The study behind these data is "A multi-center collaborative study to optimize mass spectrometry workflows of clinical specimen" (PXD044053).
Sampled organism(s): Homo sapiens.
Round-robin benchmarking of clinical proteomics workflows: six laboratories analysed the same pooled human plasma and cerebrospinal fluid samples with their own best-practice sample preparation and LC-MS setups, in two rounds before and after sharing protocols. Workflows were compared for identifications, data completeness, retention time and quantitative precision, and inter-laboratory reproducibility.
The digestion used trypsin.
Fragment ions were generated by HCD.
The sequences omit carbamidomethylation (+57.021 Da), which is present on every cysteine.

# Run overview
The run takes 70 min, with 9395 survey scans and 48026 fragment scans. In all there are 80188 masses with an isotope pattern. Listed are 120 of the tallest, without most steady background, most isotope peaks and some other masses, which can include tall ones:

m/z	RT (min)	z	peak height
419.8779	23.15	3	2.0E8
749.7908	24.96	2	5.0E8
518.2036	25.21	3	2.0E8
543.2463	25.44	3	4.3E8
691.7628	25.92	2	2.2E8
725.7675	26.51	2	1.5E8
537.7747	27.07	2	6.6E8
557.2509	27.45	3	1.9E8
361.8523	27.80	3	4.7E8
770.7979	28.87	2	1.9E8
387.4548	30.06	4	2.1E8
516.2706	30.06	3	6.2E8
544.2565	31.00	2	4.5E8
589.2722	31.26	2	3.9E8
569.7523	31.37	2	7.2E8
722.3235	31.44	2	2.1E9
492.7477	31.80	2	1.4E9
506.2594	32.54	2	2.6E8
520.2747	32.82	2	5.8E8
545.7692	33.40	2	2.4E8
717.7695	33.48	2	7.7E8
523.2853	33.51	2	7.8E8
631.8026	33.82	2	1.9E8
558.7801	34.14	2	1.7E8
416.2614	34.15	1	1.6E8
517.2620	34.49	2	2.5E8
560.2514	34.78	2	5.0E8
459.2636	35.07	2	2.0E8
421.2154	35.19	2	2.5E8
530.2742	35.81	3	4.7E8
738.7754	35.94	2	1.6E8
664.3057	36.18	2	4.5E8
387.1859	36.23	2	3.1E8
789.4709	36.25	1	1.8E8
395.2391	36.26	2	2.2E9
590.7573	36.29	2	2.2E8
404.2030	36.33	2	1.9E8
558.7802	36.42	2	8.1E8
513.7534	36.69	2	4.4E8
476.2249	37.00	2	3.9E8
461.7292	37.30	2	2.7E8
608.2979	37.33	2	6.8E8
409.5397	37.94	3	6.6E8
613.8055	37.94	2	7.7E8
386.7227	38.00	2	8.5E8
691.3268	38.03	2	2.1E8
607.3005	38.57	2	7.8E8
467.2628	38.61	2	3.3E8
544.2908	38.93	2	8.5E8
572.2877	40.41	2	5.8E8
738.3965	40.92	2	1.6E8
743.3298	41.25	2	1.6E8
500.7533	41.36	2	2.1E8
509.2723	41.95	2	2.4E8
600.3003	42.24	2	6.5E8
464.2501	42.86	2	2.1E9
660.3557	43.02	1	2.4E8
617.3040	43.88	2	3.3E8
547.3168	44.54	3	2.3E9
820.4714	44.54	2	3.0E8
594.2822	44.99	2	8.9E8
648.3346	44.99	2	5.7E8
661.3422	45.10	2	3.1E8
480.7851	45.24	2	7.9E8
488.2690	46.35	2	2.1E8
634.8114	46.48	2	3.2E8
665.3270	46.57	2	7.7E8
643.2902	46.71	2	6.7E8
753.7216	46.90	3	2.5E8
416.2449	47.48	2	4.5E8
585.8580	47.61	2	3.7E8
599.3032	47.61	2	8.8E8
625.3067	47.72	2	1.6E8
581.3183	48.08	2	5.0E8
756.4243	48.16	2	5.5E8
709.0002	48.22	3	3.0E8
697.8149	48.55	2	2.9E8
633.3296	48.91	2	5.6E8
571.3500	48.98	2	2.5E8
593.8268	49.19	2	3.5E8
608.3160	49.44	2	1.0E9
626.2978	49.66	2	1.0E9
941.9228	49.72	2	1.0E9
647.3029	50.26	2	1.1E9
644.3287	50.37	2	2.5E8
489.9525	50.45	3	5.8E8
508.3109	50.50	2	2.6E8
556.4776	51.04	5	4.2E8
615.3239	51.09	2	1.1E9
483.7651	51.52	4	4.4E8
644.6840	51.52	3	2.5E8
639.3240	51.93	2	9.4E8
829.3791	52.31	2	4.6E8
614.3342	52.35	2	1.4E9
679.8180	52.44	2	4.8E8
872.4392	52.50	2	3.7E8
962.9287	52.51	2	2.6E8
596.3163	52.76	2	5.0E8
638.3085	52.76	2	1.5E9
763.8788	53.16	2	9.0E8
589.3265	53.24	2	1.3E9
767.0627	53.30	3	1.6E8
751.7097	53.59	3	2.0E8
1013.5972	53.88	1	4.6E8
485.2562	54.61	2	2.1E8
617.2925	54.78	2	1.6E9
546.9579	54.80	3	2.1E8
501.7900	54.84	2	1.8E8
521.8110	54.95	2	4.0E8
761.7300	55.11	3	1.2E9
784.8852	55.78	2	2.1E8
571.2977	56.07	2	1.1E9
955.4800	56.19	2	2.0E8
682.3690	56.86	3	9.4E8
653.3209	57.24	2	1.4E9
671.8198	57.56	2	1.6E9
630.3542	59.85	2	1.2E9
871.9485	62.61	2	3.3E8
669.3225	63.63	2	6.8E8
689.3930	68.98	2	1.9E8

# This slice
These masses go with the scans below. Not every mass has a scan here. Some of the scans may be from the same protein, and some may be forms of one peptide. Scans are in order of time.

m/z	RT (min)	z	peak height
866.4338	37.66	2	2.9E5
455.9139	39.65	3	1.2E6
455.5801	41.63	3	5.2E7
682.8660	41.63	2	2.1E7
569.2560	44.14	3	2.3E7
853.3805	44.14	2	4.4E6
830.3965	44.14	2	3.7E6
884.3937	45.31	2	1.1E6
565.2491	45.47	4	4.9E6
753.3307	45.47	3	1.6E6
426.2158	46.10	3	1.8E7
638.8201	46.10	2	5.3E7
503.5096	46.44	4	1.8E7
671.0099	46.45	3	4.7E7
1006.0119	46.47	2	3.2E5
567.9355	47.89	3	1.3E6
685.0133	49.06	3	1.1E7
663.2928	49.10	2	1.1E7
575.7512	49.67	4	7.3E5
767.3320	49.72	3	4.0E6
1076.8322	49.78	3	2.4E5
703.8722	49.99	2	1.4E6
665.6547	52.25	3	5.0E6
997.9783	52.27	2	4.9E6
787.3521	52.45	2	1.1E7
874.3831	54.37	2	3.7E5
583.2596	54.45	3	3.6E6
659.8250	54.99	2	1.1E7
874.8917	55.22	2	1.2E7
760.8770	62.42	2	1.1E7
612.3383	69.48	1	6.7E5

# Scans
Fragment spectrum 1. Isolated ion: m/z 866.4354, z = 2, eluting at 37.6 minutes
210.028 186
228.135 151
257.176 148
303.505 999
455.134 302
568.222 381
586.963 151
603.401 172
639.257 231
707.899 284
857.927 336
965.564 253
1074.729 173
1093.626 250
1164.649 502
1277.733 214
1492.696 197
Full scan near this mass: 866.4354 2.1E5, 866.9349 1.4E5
Fragment assignments: 1164.649: y11 | 1277.733: y12 | 707.899: y13++ | 455.134: b3 | 568.222: b4 | 639.257: b5 | 857.927: parent-NH3++ | 228.135: int(QV)
Peptide: [+42.0106]-DCHLAQVPSHTVVAR
Assignment confidence: 0.40
Source protein: Serotransferrin (TF, P02787), if the peptide is right

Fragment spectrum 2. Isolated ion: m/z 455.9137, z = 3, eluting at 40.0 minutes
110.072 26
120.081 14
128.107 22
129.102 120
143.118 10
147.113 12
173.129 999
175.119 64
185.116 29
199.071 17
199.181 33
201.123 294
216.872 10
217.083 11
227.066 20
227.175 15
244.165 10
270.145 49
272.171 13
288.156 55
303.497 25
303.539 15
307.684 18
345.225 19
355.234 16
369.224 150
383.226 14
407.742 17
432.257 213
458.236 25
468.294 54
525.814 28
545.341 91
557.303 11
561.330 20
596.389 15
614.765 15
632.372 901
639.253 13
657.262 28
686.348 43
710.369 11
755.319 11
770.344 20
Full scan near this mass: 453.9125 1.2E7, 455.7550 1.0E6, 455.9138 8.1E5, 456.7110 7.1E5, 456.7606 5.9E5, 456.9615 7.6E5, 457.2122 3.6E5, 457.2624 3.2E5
Fragment assignments: 175.119: y1 | 272.171: y2 | 369.224: y3 | 185.116: y3++ | 468.294: y4 | 596.389: y5 | 355.234: y6++ | 525.814: y9++ | 561.330: y10++ | 657.262: b6 | 770.344: b7 | 227.066: b2-H2O | 639.253: b6-H2O | 217.083: a2 | 110.072: imm H | 120.081: imm F
Peptide: [+42.0106]-DSAHGFLKVPPR
Assignment confidence: 0.35
Source protein: Serotransferrin (TF, P02787), if the peptide is right

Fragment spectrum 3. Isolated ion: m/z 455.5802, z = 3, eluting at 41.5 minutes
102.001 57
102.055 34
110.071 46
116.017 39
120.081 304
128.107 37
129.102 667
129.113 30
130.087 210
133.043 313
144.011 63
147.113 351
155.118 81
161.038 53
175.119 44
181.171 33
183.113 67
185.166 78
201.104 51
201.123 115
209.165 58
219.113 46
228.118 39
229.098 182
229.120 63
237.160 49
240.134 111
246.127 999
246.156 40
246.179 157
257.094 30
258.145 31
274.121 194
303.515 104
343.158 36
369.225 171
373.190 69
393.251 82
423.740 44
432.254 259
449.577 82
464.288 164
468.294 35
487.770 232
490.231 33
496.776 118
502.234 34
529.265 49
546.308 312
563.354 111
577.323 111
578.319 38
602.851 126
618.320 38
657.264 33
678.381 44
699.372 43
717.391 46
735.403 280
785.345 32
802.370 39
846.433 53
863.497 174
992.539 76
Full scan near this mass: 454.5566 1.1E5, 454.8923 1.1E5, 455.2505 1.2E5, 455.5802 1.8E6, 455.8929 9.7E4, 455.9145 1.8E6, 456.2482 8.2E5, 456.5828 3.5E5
Fragment assignments: 147.113: y1 | 246.179: y2 | 393.251: y3 | 464.288: y4 | 563.354: y5 | 678.381: y6 | 735.403: y7 | 863.497: y8 | 432.254: y8++ | 992.539: y9 | 496.776: y9++ | 546.308: y10++ | 602.851: y11++ | 274.121: b2 | 373.190: b3 | 502.234: b4 | 802.370: b7 | 129.102: y1-H2O | 130.087: y1-NH3 | 717.391: y7-H2O | 423.740: y8-NH3++ | 487.770: y9-H2O++ | 785.345: b7-NH3 | 133.043: a1 | 246.127: a2 | 449.577: parent-H2O+++ | 201.123: int(VE-CO) | 219.113: int(AF) | 229.120: int(VE) | 240.134: int(EK-H2O) | 258.145: int(EK) | 343.158: int(GDVA) | 102.055: imm E | 120.081: imm F
Peptide: CLVEKGDVAFVK
Assignment confidence: 0.99
Source protein: Serotransferrin (TF, P02787)

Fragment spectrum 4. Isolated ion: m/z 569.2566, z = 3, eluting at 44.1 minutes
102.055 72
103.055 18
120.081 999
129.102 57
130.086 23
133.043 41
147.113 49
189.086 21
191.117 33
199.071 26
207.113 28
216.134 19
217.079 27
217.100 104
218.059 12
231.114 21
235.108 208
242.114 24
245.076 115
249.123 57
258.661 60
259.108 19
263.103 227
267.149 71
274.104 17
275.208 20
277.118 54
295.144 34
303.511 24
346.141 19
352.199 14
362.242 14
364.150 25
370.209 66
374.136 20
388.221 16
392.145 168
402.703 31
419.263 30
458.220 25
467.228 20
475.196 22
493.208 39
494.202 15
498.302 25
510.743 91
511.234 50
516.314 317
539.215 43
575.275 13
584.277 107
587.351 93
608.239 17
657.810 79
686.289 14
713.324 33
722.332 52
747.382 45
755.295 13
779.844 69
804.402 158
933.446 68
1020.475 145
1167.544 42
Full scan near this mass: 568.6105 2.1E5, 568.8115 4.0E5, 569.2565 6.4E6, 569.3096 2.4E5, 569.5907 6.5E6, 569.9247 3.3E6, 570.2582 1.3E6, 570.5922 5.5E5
Fragment assignments: 147.113: y1 | 275.208: y2 | 362.242: y3 | 419.263: y4 | 516.314: y5 | 258.661: y5++ | 587.351: y6 | 747.382: y7 | 804.402: y8 | 402.703: y8++ | 933.446: y9 | 467.228: y9++ | 1020.475: y10 | 510.743: y10++ | 1167.544: y11 | 584.277: y11++ | 657.810: y12++ | 722.332: y13++ | 779.844: y14++ | 263.103: b2 | 392.145: b3 | 539.215: b4 | 129.102: y1-H2O | 130.086: y1-NH3 | 498.302: y5-H2O | 458.220: y9-H2O++ | 575.275: y11-H2O++ | 713.324: y13-H2O++ | 374.136: b3-H2O | 235.108: a2 | 364.150: a3 | 216.134: int(SK) | 218.059: int(GC) | 242.114: int(PGS) | 245.076: int(DE) | 249.123: int(EF-CO) | 259.108: int(EF-H2O) | 267.149: int(FF-CO) | 274.104: int(SEG) | 277.118: int(EF) | 295.144: int(FF) | 370.209: int(PGSK) | 102.055: imm E | 120.081: imm F | 133.043: imm C(cam)
Peptide: FDEFFSEGCAPGSKK
Assignment confidence: 0.99
Source protein: Serotransferrin (TF, P02787)

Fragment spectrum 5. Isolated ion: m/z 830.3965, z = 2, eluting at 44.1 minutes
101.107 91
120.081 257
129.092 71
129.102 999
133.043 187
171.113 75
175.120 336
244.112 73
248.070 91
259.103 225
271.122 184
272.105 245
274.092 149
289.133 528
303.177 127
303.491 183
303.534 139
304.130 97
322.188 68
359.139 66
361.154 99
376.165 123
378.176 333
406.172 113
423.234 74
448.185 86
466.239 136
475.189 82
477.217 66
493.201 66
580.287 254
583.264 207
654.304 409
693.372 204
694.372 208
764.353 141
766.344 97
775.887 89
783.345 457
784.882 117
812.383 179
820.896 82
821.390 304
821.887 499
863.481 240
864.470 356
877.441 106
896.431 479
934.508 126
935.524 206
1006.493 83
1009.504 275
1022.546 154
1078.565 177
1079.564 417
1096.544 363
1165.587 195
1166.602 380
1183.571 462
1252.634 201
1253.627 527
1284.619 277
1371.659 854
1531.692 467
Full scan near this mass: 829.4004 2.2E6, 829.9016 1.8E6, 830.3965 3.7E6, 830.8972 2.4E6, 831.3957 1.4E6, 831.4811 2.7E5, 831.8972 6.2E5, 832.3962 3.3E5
Fragment assignments: 175.120: y1 | 322.188: y2 | 423.234: y3 | 583.264: y4 | 654.304: y5 | 783.345: y6 | 896.431: y7 | 1009.504: y8 | 1096.544: y9 | 1183.571: y10 | 1284.619: y11 | 1371.659: y12 | 1531.692: y13 | 766.344: y13++ | 289.133: b2 | 376.165: b3 | 477.217: b4 | 764.353: b7 | 877.441: b8 | 1006.493: b9 | 1165.587: y10-H2O | 271.122: b2-H2O | 272.105: b2-NH3 | 359.139: b3-NH3 | 101.107: a1 | 821.390: parent-H2O++ | 821.887: parent-NH3++ | 248.070: int(CS) | 120.081: imm F | 133.043: imm C(cam)
Peptide: KCSTSSLLEACTFR
Assignment confidence: 0.99
Source protein: Serotransferrin (TF, P02787)

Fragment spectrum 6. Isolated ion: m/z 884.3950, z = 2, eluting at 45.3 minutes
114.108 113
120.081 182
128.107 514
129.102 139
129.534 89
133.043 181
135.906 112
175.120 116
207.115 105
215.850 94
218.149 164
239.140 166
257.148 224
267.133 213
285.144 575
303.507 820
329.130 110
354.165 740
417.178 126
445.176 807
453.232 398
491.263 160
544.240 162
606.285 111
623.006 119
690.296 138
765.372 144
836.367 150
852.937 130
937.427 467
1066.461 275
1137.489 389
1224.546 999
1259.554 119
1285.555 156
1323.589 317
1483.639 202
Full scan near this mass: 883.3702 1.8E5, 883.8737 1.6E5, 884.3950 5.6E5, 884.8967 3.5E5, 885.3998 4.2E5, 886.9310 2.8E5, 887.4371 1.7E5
Fragment assignments: 218.149: y2 | 491.263: y4 | 606.285: y5 | 836.367: y7 | 937.427: y8 | 1066.461: y9 | 1137.489: y10 | 1224.546: y11 | 1323.589: y12 | 1483.639: y13 | 285.144: b2 | 445.176: b3 | 544.240: b4 | 129.102: y1-H2O | 267.133: b2-H2O | 128.107: a1 | 257.148: a2 | 417.178: a3 | 133.043: imm C(cam)
Peptide: [+42.0106]-IECVSAETTEDCIAK
Assignment confidence: 0.80
Source protein: Serotransferrin (TF, P02787), if the peptide is right

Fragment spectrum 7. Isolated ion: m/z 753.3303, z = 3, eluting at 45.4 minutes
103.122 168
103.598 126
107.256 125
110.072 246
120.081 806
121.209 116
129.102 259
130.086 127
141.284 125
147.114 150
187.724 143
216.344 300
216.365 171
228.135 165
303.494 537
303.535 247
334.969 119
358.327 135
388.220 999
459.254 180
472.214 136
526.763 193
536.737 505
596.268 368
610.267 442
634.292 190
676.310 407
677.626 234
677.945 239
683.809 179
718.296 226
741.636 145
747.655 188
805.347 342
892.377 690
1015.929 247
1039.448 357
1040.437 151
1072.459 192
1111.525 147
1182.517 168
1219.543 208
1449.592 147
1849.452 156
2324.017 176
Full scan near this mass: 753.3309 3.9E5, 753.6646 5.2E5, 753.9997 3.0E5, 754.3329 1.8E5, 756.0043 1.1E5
Fragment assignments: 147.114: y1 | 388.220: y4 | 459.254: y5 | 676.310: y7 | 805.347: y8 | 892.377: y9 | 1039.448: y10 | 1015.929: y17++ | 677.626: y17+++ | 228.135: b2 | 472.214: b7++ | 1072.459: b8 | 536.737: b8++ | 1219.543: b9 | 610.267: b9++ | 683.809: b10++ | 129.102: y1-H2O | 130.086: y1-NH3 | 747.655: parent-NH3+++ | 110.072: imm H | 120.081: imm F
Peptide: INHCRFDEFFSEGCAPGSK
Assignment confidence: 0.99
Source protein: Serotransferrin (TF, P02787)

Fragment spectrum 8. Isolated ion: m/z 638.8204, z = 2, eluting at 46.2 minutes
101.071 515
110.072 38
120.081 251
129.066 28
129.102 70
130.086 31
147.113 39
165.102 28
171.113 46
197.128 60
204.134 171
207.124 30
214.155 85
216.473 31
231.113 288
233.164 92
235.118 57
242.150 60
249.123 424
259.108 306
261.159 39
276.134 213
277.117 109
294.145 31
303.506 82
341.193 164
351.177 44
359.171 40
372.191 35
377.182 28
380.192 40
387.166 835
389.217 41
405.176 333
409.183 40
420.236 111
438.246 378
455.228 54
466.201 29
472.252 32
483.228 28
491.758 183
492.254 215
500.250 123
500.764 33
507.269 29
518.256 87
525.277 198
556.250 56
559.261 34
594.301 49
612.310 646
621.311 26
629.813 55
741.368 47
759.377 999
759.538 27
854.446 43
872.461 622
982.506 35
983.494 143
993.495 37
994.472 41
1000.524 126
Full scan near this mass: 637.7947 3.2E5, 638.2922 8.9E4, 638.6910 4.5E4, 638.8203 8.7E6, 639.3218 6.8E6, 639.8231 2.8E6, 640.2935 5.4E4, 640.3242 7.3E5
Fragment assignments: 147.113: y1 | 204.134: y2 | 341.193: y3 | 438.246: y4 | 525.277: y5 | 612.310: y6 | 759.377: y7 | 380.192: y7++ | 872.461: y8 | 1000.524: y9 | 500.764: y9++ | 277.117: b2 | 405.176: b3 | 518.256: b4 | 129.102: y1-H2O | 130.086: y1-NH3 | 420.236: y4-H2O | 507.269: y5-H2O | 594.301: y6-H2O | 741.368: y7-H2O | 854.446: y8-H2O | 982.506: y9-H2O | 983.494: y9-NH3 | 491.758: y9-H2O++ | 492.254: y9-NH3++ | 259.108: b2-H2O | 387.166: b3-H2O | 500.250: b4-H2O | 249.123: a2 | 377.182: a3 | 629.813: parent-H2O++ | 207.124: int(PH-CO) | 214.155: int(QL-CO) | 233.164: int(LF-CO) | 235.118: int(PH) | 242.150: int(QL) | 261.159: int(LF) | 276.134: int(FQ) | 389.217: int(FQL) | 409.183: int(SSPH) | 101.071: imm Q | 110.072: imm H | 120.081: imm F
Peptide: EFQLFSSPHGK
Assignment confidence: 0.99
Source protein: Serotransferrin (TF, P02787)

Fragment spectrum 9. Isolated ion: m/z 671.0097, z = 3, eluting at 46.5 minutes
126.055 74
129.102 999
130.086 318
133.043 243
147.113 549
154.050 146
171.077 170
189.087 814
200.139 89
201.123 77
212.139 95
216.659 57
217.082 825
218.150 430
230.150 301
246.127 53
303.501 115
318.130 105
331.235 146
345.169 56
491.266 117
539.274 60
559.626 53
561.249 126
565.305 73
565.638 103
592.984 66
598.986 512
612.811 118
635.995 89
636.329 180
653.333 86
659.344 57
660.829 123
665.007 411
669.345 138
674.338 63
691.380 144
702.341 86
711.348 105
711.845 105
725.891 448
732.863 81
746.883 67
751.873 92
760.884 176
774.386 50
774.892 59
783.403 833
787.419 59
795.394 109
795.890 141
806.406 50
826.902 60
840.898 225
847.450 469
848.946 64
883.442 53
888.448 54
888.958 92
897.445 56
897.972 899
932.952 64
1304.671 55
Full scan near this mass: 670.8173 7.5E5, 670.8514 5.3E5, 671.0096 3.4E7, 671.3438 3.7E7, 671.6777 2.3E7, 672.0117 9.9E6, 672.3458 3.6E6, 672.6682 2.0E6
Fragment assignments: 147.113: y1 | 218.150: y2 | 331.235: y3 | 491.266: y4 | 691.380: y6 | 806.406: y7 | 539.274: y9++ | 612.811: y10++ | 669.345: y11++ | 725.891: y12++ | 783.403: y13++ | 847.450: y14++ | 565.305: y14+++ | 897.972: y15++ | 598.986: y15+++ | 217.082: b2 | 318.130: b3 | 561.249: b5 | 674.338: b6 | 787.419: b7 | 660.829: b11++ | 711.348: b12++ | 760.884: b13++ | 840.898: b14++ | 897.445: b15++ | 932.952: b16++ | 129.102: y1-H2O | 130.086: y1-NH3 | 200.139: y2-H2O | 201.123: y2-NH3 | 774.892: y13-NH3++ | 702.341: b12-H2O++ | 751.873: b13-H2O++ | 189.087: a2 | 665.007: parent-H2O+++ | 212.139: int(TK-H2O) | 230.150: int(TK) | 133.043: imm C(cam) | 565.638: y14+++ isotope | 711.845: b12++ isotope
Peptide: SETKDLLFRDDTVCLAK
Assignment confidence: 0.99
Source protein: Serotransferrin (TF, P02787)

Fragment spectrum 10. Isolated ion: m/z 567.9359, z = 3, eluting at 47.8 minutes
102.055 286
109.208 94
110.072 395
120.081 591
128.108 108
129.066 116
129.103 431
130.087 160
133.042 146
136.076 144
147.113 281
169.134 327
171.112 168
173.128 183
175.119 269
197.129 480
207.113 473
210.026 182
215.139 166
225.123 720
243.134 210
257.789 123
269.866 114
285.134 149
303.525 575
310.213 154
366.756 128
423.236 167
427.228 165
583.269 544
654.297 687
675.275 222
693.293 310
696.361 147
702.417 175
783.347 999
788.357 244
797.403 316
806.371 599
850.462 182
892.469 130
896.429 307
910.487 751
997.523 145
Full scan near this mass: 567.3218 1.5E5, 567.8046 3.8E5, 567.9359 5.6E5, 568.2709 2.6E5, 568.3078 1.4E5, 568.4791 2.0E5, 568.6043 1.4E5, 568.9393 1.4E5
Compared with scan 5, this peptide measures about 42.01 Da heavier. The peaks in common include scan 5's y1, y3, y4, y5, y6 and y7. Moved by the same mass: scan 5's b7 to 806.371.
Fragment assignments: 175.119: y1 | 423.236: y3 | 583.269: y4 | 654.297: y5 | 783.347: y6 | 896.429: y7 | 171.112: b1 | 693.293: b6 | 806.371: b7 | 675.275: b6-H2O | 788.357: b7-H2O | 102.055: imm E | 120.081: imm F | 133.042: imm C(cam)
Peptide: [+42.0106]-KCSTSSLLEACTFR
Assignment confidence: 0.60
Source protein: Serotransferrin (TF, P02787), if the peptide is right

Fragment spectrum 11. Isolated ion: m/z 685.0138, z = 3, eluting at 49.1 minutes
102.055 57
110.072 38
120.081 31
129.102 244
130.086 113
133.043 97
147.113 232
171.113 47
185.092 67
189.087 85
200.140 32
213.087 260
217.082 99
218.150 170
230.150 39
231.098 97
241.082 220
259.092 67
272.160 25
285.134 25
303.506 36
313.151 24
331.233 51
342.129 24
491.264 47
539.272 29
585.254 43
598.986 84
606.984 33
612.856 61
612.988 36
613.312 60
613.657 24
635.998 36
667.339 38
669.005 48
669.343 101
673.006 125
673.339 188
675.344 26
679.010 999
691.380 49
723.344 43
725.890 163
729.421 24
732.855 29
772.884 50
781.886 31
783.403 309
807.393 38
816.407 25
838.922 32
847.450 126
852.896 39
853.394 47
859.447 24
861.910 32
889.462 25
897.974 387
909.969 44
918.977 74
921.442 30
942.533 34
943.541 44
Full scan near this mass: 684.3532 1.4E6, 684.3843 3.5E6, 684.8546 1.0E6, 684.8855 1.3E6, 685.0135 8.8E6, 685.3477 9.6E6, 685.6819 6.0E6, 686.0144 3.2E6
Compared with scan 9, this peptide measures about 42.01 Da heavier. The peaks in common include that scan's y6, y9++, y11++, y12++, y13++, y14++, y15++ and y15+++. Shifted by that mass, divided by the ion's charge: that scan's b2 to 259.092, b13++ to 781.886, b14++ to 861.910.
Fragment assignments: 147.113: y1 | 218.150: y2 | 331.233: y3 | 491.264: y4 | 691.380: y6 | 921.442: y8 | 539.272: y9++ | 669.343: y11++ | 725.890: y12++ | 783.403: y13++ | 847.450: y14++ | 897.974: y15++ | 598.986: y15+++ | 259.092: b2 | 781.886: b13++ | 861.910: b14++ | 129.102: y1-H2O | 130.086: y1-NH3 | 200.140: y2-H2O | 889.462: y15-NH3++ | 241.082: b2-H2O | 342.129: b3-H2O | 585.254: b5-H2O | 723.344: b12-H2O++ | 772.884: b13-H2O++ | 852.896: b14-H2O++ | 853.394: b14-NH3++ | 102.055: a1 | 231.098: a2 | 679.010: parent-H2O+++ | 189.087: int(DT-CO) | 217.082: int(DT) | 230.150: int(TK) | 120.081: imm F | 133.043: imm C(cam)
Peptide: [+42.0106]-SETKDLLFRDDTVCLAK
Assignment confidence: 0.85
Source protein: Serotransferrin (TF, P02787)

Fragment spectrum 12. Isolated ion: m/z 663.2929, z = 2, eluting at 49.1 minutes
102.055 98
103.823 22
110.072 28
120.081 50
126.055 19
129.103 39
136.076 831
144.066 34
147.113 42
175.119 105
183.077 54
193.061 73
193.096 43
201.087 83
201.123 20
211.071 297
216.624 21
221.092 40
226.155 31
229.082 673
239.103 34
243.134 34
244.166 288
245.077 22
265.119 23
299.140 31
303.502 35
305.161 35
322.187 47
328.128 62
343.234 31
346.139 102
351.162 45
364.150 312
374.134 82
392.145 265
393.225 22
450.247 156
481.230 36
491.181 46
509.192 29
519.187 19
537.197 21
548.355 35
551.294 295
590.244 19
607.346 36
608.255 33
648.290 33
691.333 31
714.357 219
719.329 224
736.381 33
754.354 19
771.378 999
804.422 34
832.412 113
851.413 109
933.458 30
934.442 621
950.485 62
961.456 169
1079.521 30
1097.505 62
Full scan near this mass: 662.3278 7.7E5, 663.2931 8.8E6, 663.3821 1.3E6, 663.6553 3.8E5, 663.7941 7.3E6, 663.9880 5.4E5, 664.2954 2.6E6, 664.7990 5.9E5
Fragment assignments: 175.119: y1 | 322.187: y2 | 393.225: y3 | 450.247: y4 | 551.294: y5 | 714.357: y6 | 771.378: y7 | 934.442: y8 | 1097.505: y9 | 229.082: b2 | 392.145: b3 | 305.161: y2-NH3 | 754.354: y7-NH3 | 211.071: b2-H2O | 374.134: b3-H2O | 537.197: b4-H2O | 144.066: a1 | 201.087: a2 | 364.150: a3 | 193.096: int(GY-CO) | 221.092: int(GY) | 265.119: int(YT) | 102.055: imm E | 120.081: imm F | 136.076: imm Y
Peptide: [+42.0106]-EGYYGYTGAFR
Assignment confidence: 0.80
Source protein: Serotransferrin (TF, P02787), if the peptide is right

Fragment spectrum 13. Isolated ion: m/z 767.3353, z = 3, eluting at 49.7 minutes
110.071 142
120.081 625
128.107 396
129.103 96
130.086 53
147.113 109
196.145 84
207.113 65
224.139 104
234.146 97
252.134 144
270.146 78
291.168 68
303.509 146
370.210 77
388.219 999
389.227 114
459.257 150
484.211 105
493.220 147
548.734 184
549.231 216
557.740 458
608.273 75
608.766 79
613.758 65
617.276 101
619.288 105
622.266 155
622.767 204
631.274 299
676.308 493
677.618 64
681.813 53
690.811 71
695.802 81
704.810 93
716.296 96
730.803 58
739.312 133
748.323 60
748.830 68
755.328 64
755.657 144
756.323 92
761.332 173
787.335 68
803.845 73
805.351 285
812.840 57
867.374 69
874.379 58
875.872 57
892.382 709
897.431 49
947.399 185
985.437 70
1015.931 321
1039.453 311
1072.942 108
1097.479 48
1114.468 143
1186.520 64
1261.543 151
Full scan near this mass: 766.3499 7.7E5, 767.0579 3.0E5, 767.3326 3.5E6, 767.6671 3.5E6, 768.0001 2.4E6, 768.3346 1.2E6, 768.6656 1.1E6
Compared with scan 7, this peptide measures about 42.02 Da heavier. Recurring here: that scan's y4, y5, y7, y8, y9, y10, y17++ and y17+++. Shifted by that mass, divided by the ion's charge: that scan's b2 to 270.146, b7++ to 493.220, b8 to 1114.468, b8++ to 557.740, b9 to 1261.543.
Fragment assignments: 147.113: y1 | 234.146: y2 | 291.168: y3 | 388.219: y4 | 459.257: y5 | 619.288: y6 | 676.308: y7 | 805.351: y8 | 892.382: y9 | 1039.453: y10 | 1186.520: y11 | 867.374: y15++ | 947.399: y16++ | 1015.931: y17++ | 677.618: y17+++ | 1072.942: y18++ | 270.146: b2 | 985.437: b7 | 493.220: b7++ | 1114.468: b8 | 557.740: b8++ | 1261.543: b9 | 631.274: b9++ | 704.810: b10++ | 748.323: b11++ | 812.840: b12++ | 129.103: y1-H2O | 130.086: y1-NH3 | 370.210: y4-H2O | 787.335: y8-H2O | 874.379: y9-H2O | 252.134: b2-H2O | 549.231: b4-H2O | 484.211: b7-H2O++ | 548.734: b8-H2O++ | 622.266: b9-H2O++ | 622.767: b9-NH3++ | 695.802: b10-H2O++ | 739.312: b11-H2O++ | 803.845: b12-H2O++ | 128.107: a1 | 761.332: parent-H2O+++ | 110.071: imm H | 120.081: imm F | 748.830: b11++ isotope
Peptide: [+42.0106]-INHCRFDEFFSEGCAPGSK
Assignment confidence: 0.75
Source protein: Serotransferrin (TF, P02787), if the peptide is right

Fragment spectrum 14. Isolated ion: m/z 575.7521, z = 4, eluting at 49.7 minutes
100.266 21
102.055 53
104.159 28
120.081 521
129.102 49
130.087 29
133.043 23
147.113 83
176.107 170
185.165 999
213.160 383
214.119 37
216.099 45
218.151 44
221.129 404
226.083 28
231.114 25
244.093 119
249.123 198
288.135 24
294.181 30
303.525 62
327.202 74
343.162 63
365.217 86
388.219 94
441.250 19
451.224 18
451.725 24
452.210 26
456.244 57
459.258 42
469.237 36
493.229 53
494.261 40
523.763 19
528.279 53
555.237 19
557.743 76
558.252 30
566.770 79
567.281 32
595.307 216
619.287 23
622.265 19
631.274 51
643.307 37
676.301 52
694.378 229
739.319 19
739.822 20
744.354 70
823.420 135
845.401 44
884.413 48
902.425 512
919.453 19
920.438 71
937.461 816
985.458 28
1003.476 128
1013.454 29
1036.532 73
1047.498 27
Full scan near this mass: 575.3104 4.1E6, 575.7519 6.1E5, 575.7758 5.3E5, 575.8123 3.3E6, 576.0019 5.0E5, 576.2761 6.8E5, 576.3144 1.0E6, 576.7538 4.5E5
Fragment assignments: 147.113: y1 | 388.219: y4 | 459.258: y5 | 619.287: y6 | 557.743: b8++ | 631.274: b9++ | 129.102: y1-H2O | 130.087: y1-NH3 | 441.250: y5-H2O | 221.129: y5-H2O++ | 622.265: b9-H2O++ | 739.319: b11-H2O++ | 102.055: imm E | 120.081: imm F | 133.043: imm C(cam) | 739.822: b11-H2O++ isotope
Peptide: [+42.0106]-INHCRFDEFFSEGCAPGSK
Assignment confidence: 0.35
Source protein: Serotransferrin (TF, P02787), if the peptide is right

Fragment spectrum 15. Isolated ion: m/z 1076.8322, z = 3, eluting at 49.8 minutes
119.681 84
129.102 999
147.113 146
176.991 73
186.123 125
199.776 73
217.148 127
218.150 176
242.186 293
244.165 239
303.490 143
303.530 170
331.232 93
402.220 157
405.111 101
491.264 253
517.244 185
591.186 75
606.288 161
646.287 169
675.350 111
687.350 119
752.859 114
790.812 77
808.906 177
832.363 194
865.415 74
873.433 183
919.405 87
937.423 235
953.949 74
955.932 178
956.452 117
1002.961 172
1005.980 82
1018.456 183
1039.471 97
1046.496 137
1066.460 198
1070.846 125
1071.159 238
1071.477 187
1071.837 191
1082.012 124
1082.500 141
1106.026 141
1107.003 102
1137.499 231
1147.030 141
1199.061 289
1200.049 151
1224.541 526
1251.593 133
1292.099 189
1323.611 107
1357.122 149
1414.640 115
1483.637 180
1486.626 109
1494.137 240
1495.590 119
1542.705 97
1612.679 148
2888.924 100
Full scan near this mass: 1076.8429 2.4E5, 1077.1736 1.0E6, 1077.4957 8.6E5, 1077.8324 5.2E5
Fragment assignments: 147.113: y1 | 218.150: y2 | 331.232: y3 | 491.264: y4 | 606.288: y5 | 937.423: y8 | 1066.460: y9 | 1137.499: y10 | 1224.541: y11 | 1323.611: y12 | 1483.637: y13 | 1612.679: y14 | 955.932: y17++ | 1106.026: y20++ | 1199.061: y22++ | 1292.099: y23++ | 1494.137: y26++ | 242.186: b2 | 402.220: b3 | 517.244: b4 | 646.287: b5 | 832.363: b6 | 919.405: b7 | 1018.456: b8 | 808.906: b14++ | 873.433: b15++ | 1002.961: b17++ | 1046.496: b18++ | 1082.012: b19++ | 129.102: y1-H2O | 1147.030: y21-NH3++ | 1070.846: parent-H2O+++ | 1071.159: parent-NH3+++ | 186.123: int(GK) | 591.186: int(CDEW)
Peptide: LKCDEWSVNSVGKIECVSAETTEDCIAK
Assignment confidence: 0.99
Source protein: Serotransferrin (TF, P02787)

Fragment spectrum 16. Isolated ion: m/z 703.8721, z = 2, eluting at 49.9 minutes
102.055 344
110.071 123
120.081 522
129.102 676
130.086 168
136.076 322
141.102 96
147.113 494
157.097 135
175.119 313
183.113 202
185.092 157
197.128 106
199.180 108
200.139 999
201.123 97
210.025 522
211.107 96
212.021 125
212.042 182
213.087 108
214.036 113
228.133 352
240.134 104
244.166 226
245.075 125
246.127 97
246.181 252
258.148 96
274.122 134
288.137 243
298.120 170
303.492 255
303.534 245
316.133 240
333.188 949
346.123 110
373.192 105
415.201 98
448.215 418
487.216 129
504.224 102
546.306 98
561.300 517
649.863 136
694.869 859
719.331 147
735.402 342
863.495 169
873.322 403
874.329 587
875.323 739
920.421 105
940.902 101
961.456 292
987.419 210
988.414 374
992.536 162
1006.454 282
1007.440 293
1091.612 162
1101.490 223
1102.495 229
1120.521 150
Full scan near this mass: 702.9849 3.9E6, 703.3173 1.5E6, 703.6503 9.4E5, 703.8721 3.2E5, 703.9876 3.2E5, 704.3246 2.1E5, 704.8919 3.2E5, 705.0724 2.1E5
Compared with scan 3, this peptide measures about 42.01 Da heavier. Shared peaks include scan 3's y1, y2, y7, y8, y9 and y10++. Moved by the same mass: scan 3's b2 to 316.133, b3 to 415.201.
Fragment assignments: 147.113: y1 | 246.181: y2 | 735.402: y7 | 863.495: y8 | 992.536: y9 | 1091.612: y10 | 546.306: y10++ | 316.133: b2 | 415.201: b3 | 129.102: y1-H2O | 130.086: y1-NH3 | 298.120: b2-H2O | 288.137: a2 | 694.869: parent-H2O++ | 102.055: imm E | 120.081: imm F
Peptide: [+42.0106]-CLVEKGDVAFVK
Assignment confidence: 0.75
Source protein: Serotransferrin (TF, P02787), if the peptide is right

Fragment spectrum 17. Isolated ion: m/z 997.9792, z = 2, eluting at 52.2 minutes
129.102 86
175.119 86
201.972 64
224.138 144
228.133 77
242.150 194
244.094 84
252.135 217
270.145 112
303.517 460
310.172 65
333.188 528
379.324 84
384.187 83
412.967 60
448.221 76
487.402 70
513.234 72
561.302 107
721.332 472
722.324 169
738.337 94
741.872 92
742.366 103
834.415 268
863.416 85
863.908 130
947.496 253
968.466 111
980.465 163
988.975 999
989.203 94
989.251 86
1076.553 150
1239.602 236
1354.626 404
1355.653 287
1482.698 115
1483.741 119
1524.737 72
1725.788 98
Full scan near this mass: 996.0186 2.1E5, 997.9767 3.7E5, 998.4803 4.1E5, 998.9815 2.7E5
Fragment assignments: 175.119: y1 | 333.188: y3 | 448.221: y4 | 561.302: y5 | 721.332: y6 | 834.415: y7 | 947.496: y8 | 1076.553: y9 | 1239.602: y10 | 1354.626: y11 | 1482.698: y12 | 741.872: y12++ | 1725.788: y14 | 863.416: y14++ | 270.145: b2 | 384.187: b3 | 513.234: b4 | 252.135: b2-H2O | 738.337: b6-H2O | 242.150: a2 | 988.975: parent-H2O++ | 228.133: int(LN) | 244.094: int(NE)
Peptide: [+42.0106]-NLNEKDYELLCLDGTR
Assignment confidence: 0.90
Source protein: Serotransferrin (TF, P02787)

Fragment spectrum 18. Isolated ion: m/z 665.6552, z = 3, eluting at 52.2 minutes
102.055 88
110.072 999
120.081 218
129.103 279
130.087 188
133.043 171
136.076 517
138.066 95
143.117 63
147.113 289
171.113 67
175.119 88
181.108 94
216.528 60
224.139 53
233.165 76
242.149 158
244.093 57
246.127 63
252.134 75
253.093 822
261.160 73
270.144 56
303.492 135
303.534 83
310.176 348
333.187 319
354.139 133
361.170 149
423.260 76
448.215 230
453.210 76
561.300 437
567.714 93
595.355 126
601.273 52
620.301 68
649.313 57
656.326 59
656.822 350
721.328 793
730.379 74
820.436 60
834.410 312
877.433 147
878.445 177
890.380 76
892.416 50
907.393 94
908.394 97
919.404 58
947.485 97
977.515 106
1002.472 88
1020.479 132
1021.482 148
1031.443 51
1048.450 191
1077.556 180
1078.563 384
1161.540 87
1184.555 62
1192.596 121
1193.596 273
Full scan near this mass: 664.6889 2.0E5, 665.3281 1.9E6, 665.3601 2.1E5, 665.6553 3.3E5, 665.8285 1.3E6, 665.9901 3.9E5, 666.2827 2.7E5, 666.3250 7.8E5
The same neutral mass as scan 17, in a different charge state and at about the same time. The peaks in common include that scan's b2, y1, y3, y4, y5, y6, y7 and y8.
Fragment assignments: 175.119: y1 | 333.187: y3 | 448.215: y4 | 561.300: y5 | 721.328: y6 | 361.170: y6++ | 834.410: y7 | 947.485: y8 | 620.301: y10++ | 270.144: b2 | 919.404: b7 | 1048.450: b8 | 1161.540: b9 | 252.134: b2-H2O | 242.149: a2 | 102.055: imm E | 133.043: imm C(cam) | 136.076: imm Y
Peptide: [+42.0106]-NLNEKDYELLCLDGTR
Assignment confidence: 0.75
Source protein: Serotransferrin (TF, P02787), if the peptide is right

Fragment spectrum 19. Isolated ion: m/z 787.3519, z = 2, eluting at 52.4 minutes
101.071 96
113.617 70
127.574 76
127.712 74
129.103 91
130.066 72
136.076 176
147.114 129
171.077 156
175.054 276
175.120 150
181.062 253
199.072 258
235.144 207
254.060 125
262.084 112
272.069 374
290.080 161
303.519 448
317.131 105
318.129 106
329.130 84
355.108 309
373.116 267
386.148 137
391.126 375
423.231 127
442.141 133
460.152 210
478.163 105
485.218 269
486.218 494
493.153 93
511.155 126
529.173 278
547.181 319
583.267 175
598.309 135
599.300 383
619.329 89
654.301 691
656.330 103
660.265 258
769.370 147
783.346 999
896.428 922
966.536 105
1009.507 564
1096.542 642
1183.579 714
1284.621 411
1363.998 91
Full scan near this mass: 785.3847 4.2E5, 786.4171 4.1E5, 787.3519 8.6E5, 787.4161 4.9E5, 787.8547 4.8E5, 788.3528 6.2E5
Compared with scan 5, the neutral mass is about 86.09 Da lighter. Recurring here: that scan's y4, y5, y6, y7, y8, y9, y10 and y11. Shifted by that mass: that scan's b3 to 290.080 (b2 here), b4 to 391.126 (b3 here).
Fragment assignments: 175.120: y1 | 423.231: y3 | 583.267: y4 | 654.301: y5 | 783.346: y6 | 896.428: y7 | 1009.507: y8 | 1096.542: y9 | 1183.579: y10 | 1284.621: y11 | 290.080: b2 | 391.126: b3 | 478.163: b4 | 272.069: b2-H2O | 373.116: b3-H2O | 460.152: b4-H2O | 547.181: b5-H2O | 660.265: b6-H2O | 175.054: a1 | 262.084: a2
Peptide: [+42.0106]-CSTSSLLEACTFR
Assignment confidence: 0.90
Source protein: Serotransferrin (TF, P02787)

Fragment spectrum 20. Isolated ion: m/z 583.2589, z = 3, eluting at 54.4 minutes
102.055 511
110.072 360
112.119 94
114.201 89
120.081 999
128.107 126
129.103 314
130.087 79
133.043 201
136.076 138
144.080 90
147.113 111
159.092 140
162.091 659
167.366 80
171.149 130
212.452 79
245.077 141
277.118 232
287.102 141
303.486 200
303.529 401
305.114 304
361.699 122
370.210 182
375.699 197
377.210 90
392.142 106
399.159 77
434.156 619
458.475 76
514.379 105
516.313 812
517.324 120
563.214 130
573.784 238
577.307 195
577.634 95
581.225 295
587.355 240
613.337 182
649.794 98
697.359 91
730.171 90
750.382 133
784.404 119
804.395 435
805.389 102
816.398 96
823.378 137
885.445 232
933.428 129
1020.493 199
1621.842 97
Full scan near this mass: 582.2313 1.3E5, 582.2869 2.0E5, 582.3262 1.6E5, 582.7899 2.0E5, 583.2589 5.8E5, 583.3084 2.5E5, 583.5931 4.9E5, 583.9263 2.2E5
Against scan 4, this peptide measures about 42.01 Da heavier. Shared peaks include that scan's y1, y5, y6, y8, y9 and y10. Moved by the same mass: scan 4's b2 to 305.114, b3 to 434.156, b4 to 581.225.
Fragment assignments: 147.113: y1 | 516.313: y5 | 587.355: y6 | 804.395: y8 | 933.428: y9 | 1020.493: y10 | 305.114: b2 | 434.156: b3 | 581.225: b4 | 129.103: y1-H2O | 130.087: y1-NH3 | 287.102: b2-H2O | 563.214: b4-H2O | 162.091: a1 | 277.118: a2 | 245.077: int(DE) | 370.210: int(PGSK) | 102.055: imm E | 120.081: imm F | 133.043: imm C(cam)
Peptide: [+42.0106]-FDEFFSEGCAPGSKK
Assignment confidence: 0.85
Source protein: Serotransferrin (TF, P02787)

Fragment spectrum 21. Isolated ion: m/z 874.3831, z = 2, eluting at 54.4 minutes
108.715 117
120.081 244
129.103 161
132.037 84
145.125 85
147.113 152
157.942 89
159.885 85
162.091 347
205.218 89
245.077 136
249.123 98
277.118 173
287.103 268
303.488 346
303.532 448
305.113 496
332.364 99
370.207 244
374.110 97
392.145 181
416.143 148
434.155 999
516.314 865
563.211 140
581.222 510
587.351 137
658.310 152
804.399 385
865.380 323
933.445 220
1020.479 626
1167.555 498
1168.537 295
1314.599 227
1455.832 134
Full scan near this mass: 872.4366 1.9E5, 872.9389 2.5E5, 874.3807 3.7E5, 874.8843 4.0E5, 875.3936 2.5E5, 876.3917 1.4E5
The same neutral mass as scan 20, at another charge and at about the same time. Recurring here: that scan's b3, b4, y1, y5, y6, y8, y9 and y10.
Fragment assignments: 147.113: y1 | 516.314: y5 | 587.351: y6 | 804.399: y8 | 933.445: y9 | 1020.479: y10 | 1167.555: y11 | 305.113: b2 | 434.155: b3 | 581.222: b4 | 129.103: y1-H2O | 287.103: b2-H2O | 416.143: b3-H2O | 563.211: b4-H2O | 162.091: a1 | 277.118: a2 | 865.380: parent-H2O++ | 245.077: int(DE) | 370.207: int(PGSK) | 392.145: int(DEF) | 120.081: imm F
Peptide: [+42.0106]-FDEFFSEGCAPGSKK
Assignment confidence: 0.85
Source protein: Serotransferrin (TF, P02787)

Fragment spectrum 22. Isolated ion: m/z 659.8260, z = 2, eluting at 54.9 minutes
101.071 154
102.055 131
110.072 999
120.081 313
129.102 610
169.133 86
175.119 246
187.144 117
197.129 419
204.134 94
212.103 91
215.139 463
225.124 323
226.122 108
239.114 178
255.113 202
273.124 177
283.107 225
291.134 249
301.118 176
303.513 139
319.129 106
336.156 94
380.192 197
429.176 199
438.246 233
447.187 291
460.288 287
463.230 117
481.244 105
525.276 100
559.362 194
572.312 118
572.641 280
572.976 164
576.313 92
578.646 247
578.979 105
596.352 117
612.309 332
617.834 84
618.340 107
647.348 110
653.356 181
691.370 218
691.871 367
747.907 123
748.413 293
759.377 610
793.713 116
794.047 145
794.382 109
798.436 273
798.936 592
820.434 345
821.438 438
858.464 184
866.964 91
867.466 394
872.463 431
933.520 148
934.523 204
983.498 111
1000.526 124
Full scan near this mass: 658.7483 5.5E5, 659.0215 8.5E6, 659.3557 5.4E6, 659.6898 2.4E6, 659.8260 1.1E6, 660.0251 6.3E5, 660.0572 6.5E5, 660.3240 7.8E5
Fragment assignments: 204.134: y2 | 438.246: y4 | 525.276: y5 | 612.309: y6 | 759.377: y7 | 380.192: y7++ | 872.463: y8 | 1000.526: y9 | 319.129: b2 | 447.187: b3 | 129.102: y1-H2O | 983.498: y9-NH3 | 301.118: b2-H2O | 429.176: b3-H2O | 291.134: a2 | 101.071: imm Q | 102.055: imm E | 110.072: imm H | 120.081: imm F
Peptide: [+42.0106]-EFQLFSSPHGK
Assignment confidence: 0.35
Source protein: Serotransferrin (TF, P02787), if the peptide is right

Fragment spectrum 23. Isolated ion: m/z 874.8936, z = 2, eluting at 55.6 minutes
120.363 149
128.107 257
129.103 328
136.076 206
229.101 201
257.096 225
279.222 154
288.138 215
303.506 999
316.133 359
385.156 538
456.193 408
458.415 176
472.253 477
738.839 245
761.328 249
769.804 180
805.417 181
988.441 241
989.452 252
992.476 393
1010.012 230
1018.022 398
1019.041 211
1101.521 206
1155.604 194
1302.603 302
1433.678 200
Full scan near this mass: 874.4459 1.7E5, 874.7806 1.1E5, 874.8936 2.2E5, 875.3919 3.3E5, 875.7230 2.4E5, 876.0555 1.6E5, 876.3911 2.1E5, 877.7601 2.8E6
Fragment assignments: 472.253: y4 | 1101.521: y9 | 1302.603: y12 | 1433.678: y13 | 316.133: b2 | 761.328: b7 | 988.441: b9 | 129.103: y1-H2O | 128.107: a1 | 288.138: a2 | 989.452: b9 isotope
Peptide: [+42.0106]-LCMGSGLNLCEPNNK
Assignment confidence: 0.40
Source protein: Serotransferrin (TF, P02787), if the peptide is right

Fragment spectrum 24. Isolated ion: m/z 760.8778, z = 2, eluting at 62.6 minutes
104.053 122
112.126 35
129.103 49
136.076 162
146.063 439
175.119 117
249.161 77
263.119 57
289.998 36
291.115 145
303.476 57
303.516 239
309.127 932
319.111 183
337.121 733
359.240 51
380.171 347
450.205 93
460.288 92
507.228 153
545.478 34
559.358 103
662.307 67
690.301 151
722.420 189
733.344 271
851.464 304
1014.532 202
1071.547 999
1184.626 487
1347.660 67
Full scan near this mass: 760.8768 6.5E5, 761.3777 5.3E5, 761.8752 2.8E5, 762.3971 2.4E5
Fragment assignments: 175.119: y1 | 359.240: y3 | 460.288: y4 | 559.358: y5 | 722.420: y6 | 851.464: y7 | 1014.532: y8 | 1071.547: y9 | 1184.626: y10 | 337.121: b2 | 450.205: b3 | 507.228: b4 | 319.111: b2-H2O | 146.063: a1 | 309.127: a2 | 104.053: imm M | 136.076: imm Y
Peptide: [+42.0106]-MYLGYEYVTAIR
Assignment confidence: 0.80
Source protein: Serotransferrin (TF, P02787), if the peptide is right

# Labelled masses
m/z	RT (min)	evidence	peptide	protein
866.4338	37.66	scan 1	[+42.0106]-DCHLAQVPSHTVVAR (only a guess)	TF, if the peptide is right
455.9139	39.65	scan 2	[+42.0106]-DSAHGFLKVPPR (only a guess)	TF, if the peptide is right
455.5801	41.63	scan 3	CLVEKGDVAFVK	TF
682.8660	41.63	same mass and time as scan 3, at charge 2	CLVEKGDVAFVK	TF
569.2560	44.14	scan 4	FDEFFSEGCAPGSKK	TF
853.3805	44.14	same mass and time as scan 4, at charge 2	FDEFFSEGCAPGSKK	TF
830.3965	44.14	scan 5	KCSTSSLLEACTFR	TF
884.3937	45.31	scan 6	[+42.0106]-IECVSAETTEDCIAK (uncertain)	TF, if the peptide is right
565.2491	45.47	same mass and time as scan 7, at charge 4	INHCRFDEFFSEGCAPGSK	TF
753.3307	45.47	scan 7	INHCRFDEFFSEGCAPGSK	TF
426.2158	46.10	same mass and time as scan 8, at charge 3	EFQLFSSPHGK	TF
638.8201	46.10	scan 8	EFQLFSSPHGK	TF
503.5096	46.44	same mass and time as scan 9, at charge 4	SETKDLLFRDDTVCLAK	TF
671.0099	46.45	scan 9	SETKDLLFRDDTVCLAK	TF
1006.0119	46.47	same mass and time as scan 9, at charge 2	SETKDLLFRDDTVCLAK	TF
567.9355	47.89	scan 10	[+42.0106]-KCSTSSLLEACTFR (uncertain)	TF, if the peptide is right
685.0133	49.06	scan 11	[+42.0106]-SETKDLLFRDDTVCLAK	TF
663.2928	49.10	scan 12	[+42.0106]-EGYYGYTGAFR (uncertain)	TF, if the peptide is right
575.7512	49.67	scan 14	[+42.0106]-INHCRFDEFFSEGCAPGSK (only a guess)	TF, if the peptide is right
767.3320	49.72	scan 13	[+42.0106]-INHCRFDEFFSEGCAPGSK (uncertain)	TF, if the peptide is right
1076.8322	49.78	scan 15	LKCDEWSVNSVGKIECVSAETTEDCIAK	TF
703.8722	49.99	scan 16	[+42.0106]-CLVEKGDVAFVK (uncertain)	TF, if the peptide is right
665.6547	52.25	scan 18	[+42.0106]-NLNEKDYELLCLDGTR (uncertain)	TF, if the peptide is right
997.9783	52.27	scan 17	[+42.0106]-NLNEKDYELLCLDGTR	TF
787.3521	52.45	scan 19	[+42.0106]-CSTSSLLEACTFR	TF
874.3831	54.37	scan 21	[+42.0106]-FDEFFSEGCAPGSKK	TF
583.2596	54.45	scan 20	[+42.0106]-FDEFFSEGCAPGSKK	TF
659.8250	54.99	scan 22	[+42.0106]-EFQLFSSPHGK (only a guess)	TF, if the peptide is right
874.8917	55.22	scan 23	[+42.0106]-LCMGSGLNLCEPNNK (only a guess)	TF, if the peptide is right
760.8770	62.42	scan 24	[+42.0106]-MYLGYEYVTAIR (uncertain)	TF, if the peptide is right
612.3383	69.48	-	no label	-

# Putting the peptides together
- Scans 3, 4, 5, 7, 8, 9, 11, 15, 17, 19, 20 and 21: 9 peptides of Serotransferrin (TF, P02787). These scans cover residues 300-310, 372-399, 490-509, 542-553, 572-587, 643-659 and 683-696 of its 698 residues. Scans 1, 2, 6, 10, 12, 13, 14, 16, 18, 22, 23 and 24 may belong here too.